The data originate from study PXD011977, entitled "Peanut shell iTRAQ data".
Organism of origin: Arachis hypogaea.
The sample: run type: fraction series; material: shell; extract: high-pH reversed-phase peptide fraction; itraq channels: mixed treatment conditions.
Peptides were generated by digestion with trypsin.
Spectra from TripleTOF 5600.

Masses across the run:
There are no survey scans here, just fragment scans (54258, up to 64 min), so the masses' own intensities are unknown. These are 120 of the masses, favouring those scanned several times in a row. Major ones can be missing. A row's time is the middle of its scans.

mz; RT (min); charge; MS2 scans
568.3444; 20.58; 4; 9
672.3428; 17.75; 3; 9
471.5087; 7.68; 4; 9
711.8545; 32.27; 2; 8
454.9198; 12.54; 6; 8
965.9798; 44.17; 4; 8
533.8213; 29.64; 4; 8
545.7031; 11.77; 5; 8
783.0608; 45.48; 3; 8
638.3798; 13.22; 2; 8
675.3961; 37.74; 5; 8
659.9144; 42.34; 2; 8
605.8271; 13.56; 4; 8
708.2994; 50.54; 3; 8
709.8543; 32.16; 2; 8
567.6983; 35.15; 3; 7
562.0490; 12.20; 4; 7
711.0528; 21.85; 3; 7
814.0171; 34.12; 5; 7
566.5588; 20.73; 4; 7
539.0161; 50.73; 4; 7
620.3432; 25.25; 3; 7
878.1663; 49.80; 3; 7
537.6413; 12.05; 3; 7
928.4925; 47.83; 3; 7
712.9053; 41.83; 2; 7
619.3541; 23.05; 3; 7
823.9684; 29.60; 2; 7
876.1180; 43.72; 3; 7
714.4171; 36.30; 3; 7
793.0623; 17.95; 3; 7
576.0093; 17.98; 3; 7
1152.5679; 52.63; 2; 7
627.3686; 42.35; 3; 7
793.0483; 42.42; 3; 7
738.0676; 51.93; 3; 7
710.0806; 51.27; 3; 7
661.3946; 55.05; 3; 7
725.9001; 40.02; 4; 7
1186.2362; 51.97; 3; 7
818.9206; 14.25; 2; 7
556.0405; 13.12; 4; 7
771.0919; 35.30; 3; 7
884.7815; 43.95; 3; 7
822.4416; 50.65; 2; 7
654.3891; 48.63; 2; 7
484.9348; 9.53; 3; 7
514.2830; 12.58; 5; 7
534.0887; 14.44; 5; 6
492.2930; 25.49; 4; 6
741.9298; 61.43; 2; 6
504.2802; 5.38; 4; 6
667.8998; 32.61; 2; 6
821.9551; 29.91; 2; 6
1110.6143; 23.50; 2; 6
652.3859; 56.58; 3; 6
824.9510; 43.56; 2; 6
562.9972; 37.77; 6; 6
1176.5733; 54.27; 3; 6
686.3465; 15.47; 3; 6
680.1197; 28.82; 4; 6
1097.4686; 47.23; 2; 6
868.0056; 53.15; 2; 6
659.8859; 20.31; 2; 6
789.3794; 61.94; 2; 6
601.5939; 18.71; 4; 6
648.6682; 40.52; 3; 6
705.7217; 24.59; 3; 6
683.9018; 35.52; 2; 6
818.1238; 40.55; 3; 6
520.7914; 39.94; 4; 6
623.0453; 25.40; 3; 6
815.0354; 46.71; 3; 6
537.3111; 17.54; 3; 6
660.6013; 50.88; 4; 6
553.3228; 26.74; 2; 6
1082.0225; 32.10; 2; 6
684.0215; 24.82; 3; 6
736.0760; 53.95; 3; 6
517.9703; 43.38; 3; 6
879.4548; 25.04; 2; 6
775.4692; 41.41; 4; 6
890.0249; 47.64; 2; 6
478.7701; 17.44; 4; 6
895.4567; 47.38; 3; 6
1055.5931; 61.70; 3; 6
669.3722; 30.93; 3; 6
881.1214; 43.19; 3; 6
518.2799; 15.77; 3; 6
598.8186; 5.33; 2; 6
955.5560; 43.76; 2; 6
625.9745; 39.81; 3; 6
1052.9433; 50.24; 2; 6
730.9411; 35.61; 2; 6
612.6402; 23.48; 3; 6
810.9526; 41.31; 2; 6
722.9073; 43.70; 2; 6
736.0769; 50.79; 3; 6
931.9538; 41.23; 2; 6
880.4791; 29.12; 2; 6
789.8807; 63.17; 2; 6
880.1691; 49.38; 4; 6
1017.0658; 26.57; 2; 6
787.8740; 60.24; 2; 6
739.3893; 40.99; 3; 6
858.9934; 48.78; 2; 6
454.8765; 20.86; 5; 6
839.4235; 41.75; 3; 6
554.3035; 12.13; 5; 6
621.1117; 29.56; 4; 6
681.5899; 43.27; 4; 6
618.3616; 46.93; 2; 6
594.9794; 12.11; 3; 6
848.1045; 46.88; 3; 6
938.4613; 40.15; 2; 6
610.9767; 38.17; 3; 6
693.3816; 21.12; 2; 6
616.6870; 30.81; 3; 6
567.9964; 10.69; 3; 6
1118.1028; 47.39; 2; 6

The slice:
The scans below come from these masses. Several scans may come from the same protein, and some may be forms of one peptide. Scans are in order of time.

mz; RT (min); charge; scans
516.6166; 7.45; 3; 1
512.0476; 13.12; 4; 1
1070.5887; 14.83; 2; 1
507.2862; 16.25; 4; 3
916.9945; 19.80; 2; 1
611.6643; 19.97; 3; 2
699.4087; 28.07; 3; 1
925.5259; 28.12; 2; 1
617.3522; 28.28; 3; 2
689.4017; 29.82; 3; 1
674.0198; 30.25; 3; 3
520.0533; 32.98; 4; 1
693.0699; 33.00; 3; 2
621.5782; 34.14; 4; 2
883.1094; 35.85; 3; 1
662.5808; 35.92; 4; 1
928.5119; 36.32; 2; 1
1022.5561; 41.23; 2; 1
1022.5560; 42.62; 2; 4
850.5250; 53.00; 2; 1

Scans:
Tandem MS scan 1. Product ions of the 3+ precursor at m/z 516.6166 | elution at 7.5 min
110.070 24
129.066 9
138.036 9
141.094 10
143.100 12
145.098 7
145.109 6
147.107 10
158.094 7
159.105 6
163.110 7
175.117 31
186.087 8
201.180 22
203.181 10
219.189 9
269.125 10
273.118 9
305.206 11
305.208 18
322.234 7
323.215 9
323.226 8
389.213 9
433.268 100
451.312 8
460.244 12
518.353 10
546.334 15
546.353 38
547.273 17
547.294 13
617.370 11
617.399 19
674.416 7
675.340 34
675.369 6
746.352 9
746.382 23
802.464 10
Matched peaks:
175.117 y1
389.213 y3
460.244 y4
547.294 y5
675.340 y7
746.382 y8
433.268 b1
546.353 b2
617.399 b3
674.416 b4
802.464 b5
158.094 y1-NH3
273.118 y2-NH3
518.353 a2
129.066 AG internal
186.087 GQ internal
Leading candidate: (itraq8)-QLAGQAGASAVDR
Assignment confidence: high, 99%
Competing matches: none close

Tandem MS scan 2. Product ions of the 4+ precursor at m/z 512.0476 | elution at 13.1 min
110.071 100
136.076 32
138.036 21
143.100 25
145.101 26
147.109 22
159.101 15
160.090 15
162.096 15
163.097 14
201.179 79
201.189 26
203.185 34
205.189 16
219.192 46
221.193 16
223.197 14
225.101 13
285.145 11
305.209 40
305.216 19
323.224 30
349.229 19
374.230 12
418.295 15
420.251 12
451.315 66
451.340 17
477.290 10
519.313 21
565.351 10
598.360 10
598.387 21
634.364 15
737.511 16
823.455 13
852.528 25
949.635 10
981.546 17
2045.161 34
Matched peaks:
451.315 y1
598.387 y2
737.511 b1
852.528 b2
110.071 immonium H
Leading candidate: (itraq8)-K(itraq8)DEIESHFK(itraq8)
Assignment confidence: high, 99%
Competing matches: none close

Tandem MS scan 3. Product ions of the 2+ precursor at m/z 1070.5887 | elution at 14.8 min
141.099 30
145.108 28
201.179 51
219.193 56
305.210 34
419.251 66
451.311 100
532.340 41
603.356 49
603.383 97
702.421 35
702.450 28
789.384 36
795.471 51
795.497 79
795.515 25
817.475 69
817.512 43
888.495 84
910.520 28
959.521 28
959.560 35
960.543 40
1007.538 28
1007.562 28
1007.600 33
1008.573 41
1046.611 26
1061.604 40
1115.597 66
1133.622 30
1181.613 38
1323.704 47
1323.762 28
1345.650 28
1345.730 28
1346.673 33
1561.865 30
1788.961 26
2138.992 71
Matched peaks:
451.311 y1
795.497 y5
910.520 y6
1007.562 y7
1181.613 y9
1323.704 y11
419.251 b1
532.340 b2
603.383 b3
702.450 b4
817.475 b5
888.495 b6
959.560 b7
1133.622 b9
1115.597 b9-H2O
1061.604 parent-H2O^2
Leading candidate: (itraq8)-NLAVDAASSPN(deam)GSSLK(itraq8)
Assignment confidence: high, 98%
Competing matches: none close

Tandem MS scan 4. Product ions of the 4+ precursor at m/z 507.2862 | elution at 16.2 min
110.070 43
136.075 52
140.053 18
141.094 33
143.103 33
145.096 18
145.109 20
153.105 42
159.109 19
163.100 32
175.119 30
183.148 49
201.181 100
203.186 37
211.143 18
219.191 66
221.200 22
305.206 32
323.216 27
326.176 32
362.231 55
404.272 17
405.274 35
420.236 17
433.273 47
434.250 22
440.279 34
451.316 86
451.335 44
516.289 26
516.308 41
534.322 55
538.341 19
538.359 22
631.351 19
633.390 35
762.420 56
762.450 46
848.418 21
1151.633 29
Matched peaks:
451.316 y1
538.341 y2
1151.633 y8
362.231 b1
433.273 b2
534.322 b3
633.390 b4
762.420 b5
516.308 b3-H2O
405.274 a2
Leading candidate: (itraq8)-GATVEIPLDSSNSK(itraq8)
Assignment confidence: high, 99%
Competing matches: none close

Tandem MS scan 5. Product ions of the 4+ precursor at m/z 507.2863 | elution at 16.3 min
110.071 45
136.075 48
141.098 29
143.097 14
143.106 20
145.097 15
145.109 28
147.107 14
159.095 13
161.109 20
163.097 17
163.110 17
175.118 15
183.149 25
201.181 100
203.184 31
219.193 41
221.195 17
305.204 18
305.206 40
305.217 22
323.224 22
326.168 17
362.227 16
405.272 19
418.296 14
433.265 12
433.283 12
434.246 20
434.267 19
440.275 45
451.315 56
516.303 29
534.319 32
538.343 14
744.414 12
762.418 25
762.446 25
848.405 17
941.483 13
Same precursor as scan 4 and at about the same time. Recurring here: scan 4's b1, b2, b3, b5, y1 and y2.
Matched peaks:
451.315 y1
538.343 y2
941.483 y6
362.227 b1
433.265 b2
534.319 b3
762.418 b5
516.303 b3-H2O
744.414 b5-H2O
405.272 a2
326.168 PLD internal
Leading candidate: (itraq8)-GATVEIPLDSSNSK(itraq8)
Assignment confidence: fairly high, 90%
Competing matches: none close

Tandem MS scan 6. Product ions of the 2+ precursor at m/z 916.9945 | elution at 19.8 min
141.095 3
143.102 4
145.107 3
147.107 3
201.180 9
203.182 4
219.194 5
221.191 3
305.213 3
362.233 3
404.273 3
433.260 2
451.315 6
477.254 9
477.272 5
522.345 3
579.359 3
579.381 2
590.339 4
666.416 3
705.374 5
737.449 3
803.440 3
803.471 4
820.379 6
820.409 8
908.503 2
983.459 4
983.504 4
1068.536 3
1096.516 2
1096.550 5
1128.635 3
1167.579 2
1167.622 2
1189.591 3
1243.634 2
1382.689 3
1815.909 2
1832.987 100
Matched peaks:
451.315 y1
522.345 y2
579.381 y3
666.416 y4
737.449 y5
1128.635 y8
1243.634 y9
362.233 b1
477.254 b2
590.339 b3
705.374 b4
820.409 b5
983.459 b6
1096.550 b7
1167.579 b8
1382.689 b11
1832.987 parent
305.213 whole tag
Leading candidate: (itraq8)-GDIDDYLASGAK(itraq8)
Assignment confidence: high, 99%
Competing matches: none close

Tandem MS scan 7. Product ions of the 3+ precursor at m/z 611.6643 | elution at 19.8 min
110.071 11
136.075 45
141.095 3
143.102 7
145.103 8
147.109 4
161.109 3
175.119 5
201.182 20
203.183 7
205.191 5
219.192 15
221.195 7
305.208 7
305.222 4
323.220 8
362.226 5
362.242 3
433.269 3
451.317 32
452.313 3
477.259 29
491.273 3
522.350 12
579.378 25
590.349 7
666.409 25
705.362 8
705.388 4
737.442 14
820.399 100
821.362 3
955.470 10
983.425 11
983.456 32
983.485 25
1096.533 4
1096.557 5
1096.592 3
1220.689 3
The same neutral mass as scan 6, at another charge and at about the same time. The peaks in common include that scan's b5, b6, b7, y1, y2, y3, y4 and y5.
Matched peaks:
451.317 y1
522.350 y2
579.378 y3
666.409 y4
737.442 y5
477.259 b2
590.349 b3
705.362 b4
820.399 b5
983.456 b6
1096.557 b7
955.470 a6
136.075 immonium Y
Leading candidate: (itraq8)-GDIDDYLASGAK(itraq8)
Assignment confidence: high, 99%
Competing matches: none close

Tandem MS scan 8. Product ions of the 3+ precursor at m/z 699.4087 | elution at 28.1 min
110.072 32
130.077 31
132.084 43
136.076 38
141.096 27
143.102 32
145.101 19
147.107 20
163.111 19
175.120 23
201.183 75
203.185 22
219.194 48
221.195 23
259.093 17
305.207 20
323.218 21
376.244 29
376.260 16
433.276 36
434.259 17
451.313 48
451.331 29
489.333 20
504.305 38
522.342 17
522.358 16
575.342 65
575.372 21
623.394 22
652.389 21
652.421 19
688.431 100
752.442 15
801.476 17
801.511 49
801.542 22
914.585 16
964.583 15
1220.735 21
Matched peaks:
451.313 y1
522.358 y2
623.394 y3
752.442 y4
433.276 b1
504.305 b2
575.342 b3
688.431 b4
801.511 b5
914.585 b6
Leading candidate: (itraq8)-QAALLLAEETETAK(itraq8)
Assignment confidence: high, 99%
Competing matches: none close

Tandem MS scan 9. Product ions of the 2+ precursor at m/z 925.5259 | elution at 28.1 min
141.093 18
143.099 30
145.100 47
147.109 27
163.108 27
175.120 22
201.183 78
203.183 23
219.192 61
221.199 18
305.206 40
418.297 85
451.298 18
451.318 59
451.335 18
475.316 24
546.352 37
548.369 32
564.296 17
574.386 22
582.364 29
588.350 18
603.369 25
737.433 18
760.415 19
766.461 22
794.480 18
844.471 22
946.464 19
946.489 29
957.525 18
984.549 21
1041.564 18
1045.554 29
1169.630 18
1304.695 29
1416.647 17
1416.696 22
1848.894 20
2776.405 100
Matched peaks:
451.318 y1
582.364 y2
1304.695 y9
418.297 b1
546.352 b2
603.369 b3
984.549 b6
1041.564 b7
1169.630 b8
Leading candidate: (itraq8)-LQGYFAGQVMK(itraq8)
Assignment confidence: high, 99%
Competing matches: none close

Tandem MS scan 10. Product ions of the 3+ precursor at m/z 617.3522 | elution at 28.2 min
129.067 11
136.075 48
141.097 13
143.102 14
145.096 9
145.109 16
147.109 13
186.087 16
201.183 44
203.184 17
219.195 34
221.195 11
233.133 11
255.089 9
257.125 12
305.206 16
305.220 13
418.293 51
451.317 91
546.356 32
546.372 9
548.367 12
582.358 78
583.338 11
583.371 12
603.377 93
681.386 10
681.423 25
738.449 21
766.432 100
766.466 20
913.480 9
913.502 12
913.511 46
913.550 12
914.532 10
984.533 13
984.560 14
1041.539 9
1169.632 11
The same neutral mass as scan 9, in a different charge state and at about the same time. The peaks in common include that scan's b1, b2, b3, b6, b8, y1 and y2.
Matched peaks:
451.317 y1
582.358 y2
681.423 y3
418.293 b1
546.356 b2
603.377 b3
766.432 b4
913.511 b5
984.533 b6
1169.632 b8
738.449 a4
129.067 AG internal
186.087 QG internal
257.125 AGQ internal
136.075 immonium Y
Leading candidate: (itraq8)-LQGYFAGQVMK(itraq8)
Assignment confidence: high, 99%
Competing matches: none close

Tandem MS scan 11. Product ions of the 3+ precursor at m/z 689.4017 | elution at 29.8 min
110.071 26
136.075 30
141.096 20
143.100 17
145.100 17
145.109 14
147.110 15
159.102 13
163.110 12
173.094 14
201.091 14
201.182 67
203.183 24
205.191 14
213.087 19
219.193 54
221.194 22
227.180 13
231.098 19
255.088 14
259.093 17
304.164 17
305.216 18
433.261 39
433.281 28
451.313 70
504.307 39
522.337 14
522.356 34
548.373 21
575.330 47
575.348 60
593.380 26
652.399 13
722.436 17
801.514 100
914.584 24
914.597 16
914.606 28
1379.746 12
Matched peaks:
522.356 y2
722.436 y4
504.307 b2
575.348 b3
801.514 b5
914.597 b6
Leading candidate: (itraq8)-QAALLLAEETEAAK(itraq8)
Assignment confidence: high, 99%
Competing matches: none close

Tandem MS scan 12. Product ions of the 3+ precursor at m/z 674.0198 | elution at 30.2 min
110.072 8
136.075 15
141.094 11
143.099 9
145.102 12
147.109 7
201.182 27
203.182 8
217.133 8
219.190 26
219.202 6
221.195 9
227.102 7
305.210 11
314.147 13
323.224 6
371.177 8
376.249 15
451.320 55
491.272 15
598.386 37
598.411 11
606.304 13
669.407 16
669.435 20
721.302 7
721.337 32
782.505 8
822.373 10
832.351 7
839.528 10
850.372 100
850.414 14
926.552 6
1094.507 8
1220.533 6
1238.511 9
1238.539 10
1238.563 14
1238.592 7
Matched peaks:
451.320 y1
598.386 y2
669.435 y3
782.505 y4
839.528 y5
926.552 y6
376.249 b1
491.272 b2
606.304 b3
721.337 b4
850.372 b5
1094.507 b7
1238.539 b9
832.351 b5-H2O
1220.533 b9-H2O
822.373 a5
227.102 EP internal
305.210 whole tag
Leading candidate: (itraq8)-ADDDEPFSGLAFK(itraq8)
Assignment confidence: high, 99%
Competing matches: none close

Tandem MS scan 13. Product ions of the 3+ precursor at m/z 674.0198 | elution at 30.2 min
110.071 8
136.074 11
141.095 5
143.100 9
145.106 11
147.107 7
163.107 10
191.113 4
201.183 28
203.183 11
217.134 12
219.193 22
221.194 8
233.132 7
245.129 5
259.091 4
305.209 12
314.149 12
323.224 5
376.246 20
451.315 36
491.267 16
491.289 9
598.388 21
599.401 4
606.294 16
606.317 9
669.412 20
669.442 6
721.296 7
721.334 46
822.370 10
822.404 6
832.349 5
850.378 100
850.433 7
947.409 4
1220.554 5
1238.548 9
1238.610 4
The same precursor as scan 12 and at about the same time. Shared peaks include that scan's b1, b2, b3, b4, b5, b9, y1 and y2.
Matched peaks:
451.315 y1
598.388 y2
669.412 y3
376.246 b1
491.267 b2
606.294 b3
721.334 b4
850.378 b5
947.409 b6
1238.548 b9
832.349 b5-H2O
1220.554 b9-H2O
822.370 a5
305.209 whole tag
Leading candidate: (itraq8)-ADDDEPFSGLAFK(itraq8)
Assignment confidence: high, 99%
Competing matches: none close

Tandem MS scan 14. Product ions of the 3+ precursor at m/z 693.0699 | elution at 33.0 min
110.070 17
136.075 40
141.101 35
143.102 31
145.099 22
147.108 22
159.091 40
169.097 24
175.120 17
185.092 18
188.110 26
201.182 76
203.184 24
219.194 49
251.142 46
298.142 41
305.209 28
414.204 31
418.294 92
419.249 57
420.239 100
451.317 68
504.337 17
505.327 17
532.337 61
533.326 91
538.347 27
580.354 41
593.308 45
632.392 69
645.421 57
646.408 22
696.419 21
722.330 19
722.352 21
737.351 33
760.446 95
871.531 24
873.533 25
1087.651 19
Matched peaks:
451.317 y1
580.354 y2
420.239 b1
533.326 b2
632.392 b3
760.446 b4
873.533 b5
1087.651 b7
505.327 a2
Leading candidate: (itraq8)-DLVQIVDPAEIEK(itraq8)
Assignment confidence: high, 99%
Competing matches: none close

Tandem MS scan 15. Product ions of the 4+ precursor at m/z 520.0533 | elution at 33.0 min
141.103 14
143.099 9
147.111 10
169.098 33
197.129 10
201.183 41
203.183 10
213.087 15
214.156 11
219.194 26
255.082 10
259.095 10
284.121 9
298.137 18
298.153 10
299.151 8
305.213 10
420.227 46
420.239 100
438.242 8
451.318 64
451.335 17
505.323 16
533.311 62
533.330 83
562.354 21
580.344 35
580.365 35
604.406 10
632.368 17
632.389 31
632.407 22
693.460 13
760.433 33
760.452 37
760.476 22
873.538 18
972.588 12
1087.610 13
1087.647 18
The same neutral mass as scan 14, in a different charge state and at about the same time. Shared peaks include that scan's b1, b2, b3, b4, b5, b7, y1 and y2.
Matched peaks:
451.318 y1
580.365 y2
420.239 b1
533.330 b2
632.389 b3
760.452 b4
873.538 b5
972.588 b6
1087.647 b7
562.354 y2-H2O
1087.610 y7-H2O
505.323 a2
604.406 a3
141.103 PA-CO internal
169.098 PA internal
213.087 DP internal
305.213 whole tag
Leading candidate: (itraq8)-DLVQIVDPAEIEK(itraq8)
Assignment confidence: high, 99%
Competing matches: none close

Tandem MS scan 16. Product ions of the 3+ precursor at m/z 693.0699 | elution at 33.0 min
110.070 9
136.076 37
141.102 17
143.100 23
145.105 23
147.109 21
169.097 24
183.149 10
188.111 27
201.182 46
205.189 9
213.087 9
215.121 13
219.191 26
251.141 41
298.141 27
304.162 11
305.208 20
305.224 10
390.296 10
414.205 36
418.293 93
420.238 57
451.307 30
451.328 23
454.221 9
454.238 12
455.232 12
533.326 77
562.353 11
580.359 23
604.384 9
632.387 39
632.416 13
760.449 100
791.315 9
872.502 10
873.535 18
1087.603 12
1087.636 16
Same precursor as scan 14 and at about the same time. Shared peaks include scan 14's b1, b2, b3, b4, b5, b7 and y2.
Matched peaks:
580.359 y2
420.238 b1
533.326 b2
632.387 b3
760.449 b4
873.535 b5
1087.636 b7
562.353 y2-H2O
1087.603 y7-H2O
298.141 PAE internal
Leading candidate: (itraq8)-DLVQIVDPAEIEK(itraq8)
Assignment confidence: high, 99%
Competing matches: none close

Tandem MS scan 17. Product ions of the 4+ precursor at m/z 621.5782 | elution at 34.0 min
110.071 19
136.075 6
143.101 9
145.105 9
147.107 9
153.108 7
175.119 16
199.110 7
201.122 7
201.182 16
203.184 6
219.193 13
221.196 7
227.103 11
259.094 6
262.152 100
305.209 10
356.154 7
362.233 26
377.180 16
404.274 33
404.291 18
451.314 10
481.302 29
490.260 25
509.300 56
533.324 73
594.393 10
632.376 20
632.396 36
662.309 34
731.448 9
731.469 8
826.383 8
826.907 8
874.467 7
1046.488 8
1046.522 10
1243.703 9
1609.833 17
Matched peaks:
175.119 y1
262.152 y2
377.180 y3
490.260 y4
662.309 y6
874.467 y8
1046.522 y10
404.274 b1
533.324 b2
632.396 b3
731.469 b4
1609.833 b12
199.110 TP internal
201.122 VT internal
227.103 PE internal
259.094 EE internal
110.071 immonium H
Leading candidate: (itraq8)-VEVVTPEEHLGDVIGDLN(deam)SR
Assignment confidence: high, 99%
Competing matches: none close

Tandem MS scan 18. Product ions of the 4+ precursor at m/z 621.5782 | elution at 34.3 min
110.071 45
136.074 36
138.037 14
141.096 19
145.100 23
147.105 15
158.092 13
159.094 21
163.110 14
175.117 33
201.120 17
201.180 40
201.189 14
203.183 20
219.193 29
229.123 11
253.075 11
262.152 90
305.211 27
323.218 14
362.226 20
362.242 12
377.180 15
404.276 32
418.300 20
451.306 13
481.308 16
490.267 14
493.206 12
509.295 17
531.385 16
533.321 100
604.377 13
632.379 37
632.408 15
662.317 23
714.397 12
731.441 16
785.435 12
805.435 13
Same precursor as scan 17 and at about the same time. Shared peaks include scan 17's b1, b2, y1, y2, y3, y4 and y6.
Matched peaks:
175.117 y1
262.152 y2
377.180 y3
490.267 y4
662.317 y6
404.276 b1
533.321 b2
805.435 b12^2
158.092 y1-NH3
493.206 PEEH internal
110.071 immonium H
305.211 whole tag
Leading candidate: (itraq8)-VEVVTPEEHLGDVIGDLN(deam)SR
Assignment confidence: medium, 80%
Competing matches: none close

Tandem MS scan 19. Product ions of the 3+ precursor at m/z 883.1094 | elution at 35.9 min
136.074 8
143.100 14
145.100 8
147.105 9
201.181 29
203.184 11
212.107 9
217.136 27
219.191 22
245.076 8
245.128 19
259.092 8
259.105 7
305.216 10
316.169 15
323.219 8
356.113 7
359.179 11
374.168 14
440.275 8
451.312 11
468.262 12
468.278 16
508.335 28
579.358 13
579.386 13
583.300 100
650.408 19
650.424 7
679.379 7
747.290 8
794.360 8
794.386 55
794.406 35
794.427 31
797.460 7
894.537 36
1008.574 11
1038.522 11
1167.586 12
Matched peaks:
451.312 y1
508.335 y2
579.386 y3
650.408 y4
894.537 y6
1008.574 y7
468.278 b1
583.300 b2
794.406 b4
1038.522 b6
440.275 a1
217.136 PF-CO internal
245.076 ED internal
245.128 PF internal
259.092 EE internal
374.168 PFE internal
136.074 immonium Y
Leading candidate: (itraq8)-YDPNPFEEDEVNPFAAGK(itraq8)
Assignment confidence: high, 99%
Competing matches: none close

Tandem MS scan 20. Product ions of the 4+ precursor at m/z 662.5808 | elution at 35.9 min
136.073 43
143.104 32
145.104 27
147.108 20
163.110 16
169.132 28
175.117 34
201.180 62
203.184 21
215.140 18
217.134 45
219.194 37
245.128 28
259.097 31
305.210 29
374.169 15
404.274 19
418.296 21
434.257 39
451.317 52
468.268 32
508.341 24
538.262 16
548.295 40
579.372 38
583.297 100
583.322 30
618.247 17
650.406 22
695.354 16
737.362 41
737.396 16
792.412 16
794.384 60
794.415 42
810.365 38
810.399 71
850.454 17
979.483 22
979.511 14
Same neutral mass as scan 19, in a different charge state and at about the same time. The peaks in common include that scan's b1, b2, y1, y2, y3 and y4.
Matched peaks:
451.317 y1
508.341 y2
579.372 y3
650.406 y4
468.268 b1
583.297 b2
794.384 b4
374.169 PFE internal
136.073 immonium Y
305.210 whole tag
Leading candidate: (itraq8)-YDPNPFEEDEVNPFAAGK(itraq8)
Assignment confidence: fairly high, 90%
Competing matches: none close

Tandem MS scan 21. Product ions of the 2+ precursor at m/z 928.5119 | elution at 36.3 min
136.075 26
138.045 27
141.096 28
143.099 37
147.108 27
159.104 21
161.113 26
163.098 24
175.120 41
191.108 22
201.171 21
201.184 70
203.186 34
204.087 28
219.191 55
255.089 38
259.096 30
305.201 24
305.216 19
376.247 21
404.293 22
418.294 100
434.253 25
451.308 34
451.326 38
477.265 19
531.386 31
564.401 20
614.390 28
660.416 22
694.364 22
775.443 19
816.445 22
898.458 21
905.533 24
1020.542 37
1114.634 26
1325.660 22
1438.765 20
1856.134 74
Matched peaks:
451.326 y1
614.390 y2
816.445 y4
1020.542 y6
1325.660 y9
1438.765 y10
418.294 b1
531.386 b2
136.075 immonium Y
305.216 whole tag
Leading candidate: (itraq8)-LIFSAGFSDYK(itraq8)
Assignment confidence: fairly high, 90%
Competing matches: none close

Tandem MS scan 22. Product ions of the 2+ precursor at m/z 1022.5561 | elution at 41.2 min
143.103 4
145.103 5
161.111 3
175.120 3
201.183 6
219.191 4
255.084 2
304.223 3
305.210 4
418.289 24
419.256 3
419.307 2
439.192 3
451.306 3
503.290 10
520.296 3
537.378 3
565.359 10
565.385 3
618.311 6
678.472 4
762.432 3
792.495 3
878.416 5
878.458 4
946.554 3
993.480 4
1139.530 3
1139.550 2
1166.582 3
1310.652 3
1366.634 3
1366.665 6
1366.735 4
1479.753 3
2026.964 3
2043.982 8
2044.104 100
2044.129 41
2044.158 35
Matched peaks:
175.120 y1
503.290 y4
618.311 y5
1139.530 y10
1366.665 y13
1479.753 y14
418.289 b1
565.359 b2
792.495 b5
537.378 a2
2044.104 parent
305.210 whole tag
Leading candidate: (itraq8)-LFIGGLSYGVDDQSLR
Assignment confidence: high, 99%
Competing matches: none close

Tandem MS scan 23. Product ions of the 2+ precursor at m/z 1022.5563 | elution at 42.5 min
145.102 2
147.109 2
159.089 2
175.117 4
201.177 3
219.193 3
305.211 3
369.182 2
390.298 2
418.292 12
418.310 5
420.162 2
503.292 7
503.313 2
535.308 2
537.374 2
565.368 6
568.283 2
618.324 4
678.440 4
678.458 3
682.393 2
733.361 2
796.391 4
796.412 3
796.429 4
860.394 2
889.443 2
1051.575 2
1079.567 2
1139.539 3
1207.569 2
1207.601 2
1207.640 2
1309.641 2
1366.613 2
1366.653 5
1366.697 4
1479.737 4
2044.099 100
Same precursor as scan 22. The peaks in common include scan 22's b1, b2, y1, y4, y5, y10, y13 and y14.
Matched peaks:
175.117 y1
503.292 y4
618.324 y5
733.361 y6
889.443 y8
1139.539 y10
1309.641 y12
1366.653 y13
1479.737 y14
418.292 b1
565.368 b2
678.458 b3
390.298 a1
537.374 a2
2044.099 parent
Leading candidate: (itraq8)-LFIGGLSYGVDDQSLR
Assignment confidence: high, 99%
Competing matches: none close

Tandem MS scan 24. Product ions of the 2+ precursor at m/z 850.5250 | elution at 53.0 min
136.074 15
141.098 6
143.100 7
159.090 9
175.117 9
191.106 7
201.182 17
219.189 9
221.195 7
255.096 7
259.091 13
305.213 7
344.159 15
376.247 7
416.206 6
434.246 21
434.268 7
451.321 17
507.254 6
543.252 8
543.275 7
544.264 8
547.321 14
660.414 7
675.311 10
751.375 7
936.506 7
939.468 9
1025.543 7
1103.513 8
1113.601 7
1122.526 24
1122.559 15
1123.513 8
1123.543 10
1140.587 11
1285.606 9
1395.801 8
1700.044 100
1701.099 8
Matched peaks:
451.321 y1
660.414 b3
1700.044 parent
305.213 whole tag
Leading candidate: (itraq8)-EILFELLSK(itraq8)
Assignment confidence: fairly high, 90%
Competing matches: none close

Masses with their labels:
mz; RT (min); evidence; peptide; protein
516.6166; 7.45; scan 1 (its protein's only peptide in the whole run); (itraq8)-QLAGQAGASAVDR; Mediator of RNA polymerase II transcription subunit 27 (A0A445B2J2) (rests on one peptide)
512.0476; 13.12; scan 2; (itraq8)-K(itraq8)DEIESHFK(itraq8); DnaJ homolog subfamily C member (A0A444ZC28)
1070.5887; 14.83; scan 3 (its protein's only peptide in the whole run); (itraq8)-NLAVDAASSPN(deam)GSSLK(itraq8); Glycosyltransferase (A0A445CDW2) (rests on one peptide)
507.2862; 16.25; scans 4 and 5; (itraq8)-GATVEIPLDSSNSK(itraq8); Secretory carrier-associated membrane protein (A0A445A574)
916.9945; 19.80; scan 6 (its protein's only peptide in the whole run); (itraq8)-GDIDDYLASGAK(itraq8); Acetyltransferase component of pyruvate dehydrogenase complex (A0A445BMH1) (rests on one peptide)
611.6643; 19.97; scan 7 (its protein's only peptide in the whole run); (itraq8)-GDIDDYLASGAK(itraq8); Acetyltransferase component of pyruvate dehydrogenase complex (A0A445BMH1) (rests on one peptide)
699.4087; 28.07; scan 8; (itraq8)-QAALLLAEETETAK(itraq8); DnaJ homolog subfamily C member (A0A444ZC28)
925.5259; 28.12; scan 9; (itraq8)-LQGYFAGQVMK(itraq8); GATB
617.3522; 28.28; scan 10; (itraq8)-LQGYFAGQVMK(itraq8); GATB
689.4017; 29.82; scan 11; (itraq8)-QAALLLAEETEAAK(itraq8); a variant or close relative of DnaJ homolog subfamily C member (A0A444ZC28)
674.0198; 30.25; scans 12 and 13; (itraq8)-ADDDEPFSGLAFK(itraq8); Elongation factor G, chloroplastic (A0A445ASQ8)
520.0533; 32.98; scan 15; (itraq8)-DLVQIVDPAEIEK(itraq8); GATB
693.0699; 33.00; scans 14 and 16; (itraq8)-DLVQIVDPAEIEK(itraq8); GATB
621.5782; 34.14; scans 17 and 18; (itraq8)-VEVVTPEEHLGDVIGDLN(deam)SR; Elongation factor G, chloroplastic (A0A445ASQ8)
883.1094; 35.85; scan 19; (itraq8)-YDPNPFEEDEVNPFAAGK(itraq8); Secretory carrier-associated membrane protein (A0A445A574)
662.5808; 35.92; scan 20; (itraq8)-YDPNPFEEDEVNPFAAGK(itraq8); Secretory carrier-associated membrane protein (A0A445A574)
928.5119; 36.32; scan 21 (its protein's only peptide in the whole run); (itraq8)-LIFSAGFSDYK(itraq8); isoflavone 7-O-methyltransferase (A0A444YBG4) (rests on one peptide)
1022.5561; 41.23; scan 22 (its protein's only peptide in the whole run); (itraq8)-LFIGGLSYGVDDQSLR; RRM domain-containing protein (A0A445DKG9) (rests on one peptide)
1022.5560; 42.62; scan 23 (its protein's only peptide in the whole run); (itraq8)-LFIGGLSYGVDDQSLR; RRM domain-containing protein (A0A445DKG9) (rests on one peptide)
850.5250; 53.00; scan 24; (itraq8)-EILFELLSK(itraq8); GATB

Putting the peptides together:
- Scans 2, 8 and 11: 3 peptides of DnaJ homolog subfamily C member (Ahy_B04g069245, A0A444ZC28) or of its close relatives.
- Scans 4, 5, 19 and 20: 2 peptides of Secretory carrier-associated membrane protein (Ahy_B03g066912, A0A445A574). These scans cover residues 4-21 and 60-73 of its 303 residues.
- Scans 9, 10, 14, 15, 16 and 24: 3 peptides of Glutamyl-tRNA(Gln) amidotransferase subunit B, chloroplastic/mitochondrial (GATB, A0A445DNI1). These scans cover residues 458-466, 478-490 and 513-523 of its 546 residues.
- Scans 12, 13 and 17: 2 peptides of Elongation factor G, chloroplastic (Ahy_B01g053859, A0A445ASQ8). These scans cover residues 388-400 and 692-711 of its 781 residues. Scan 18 may belong here too.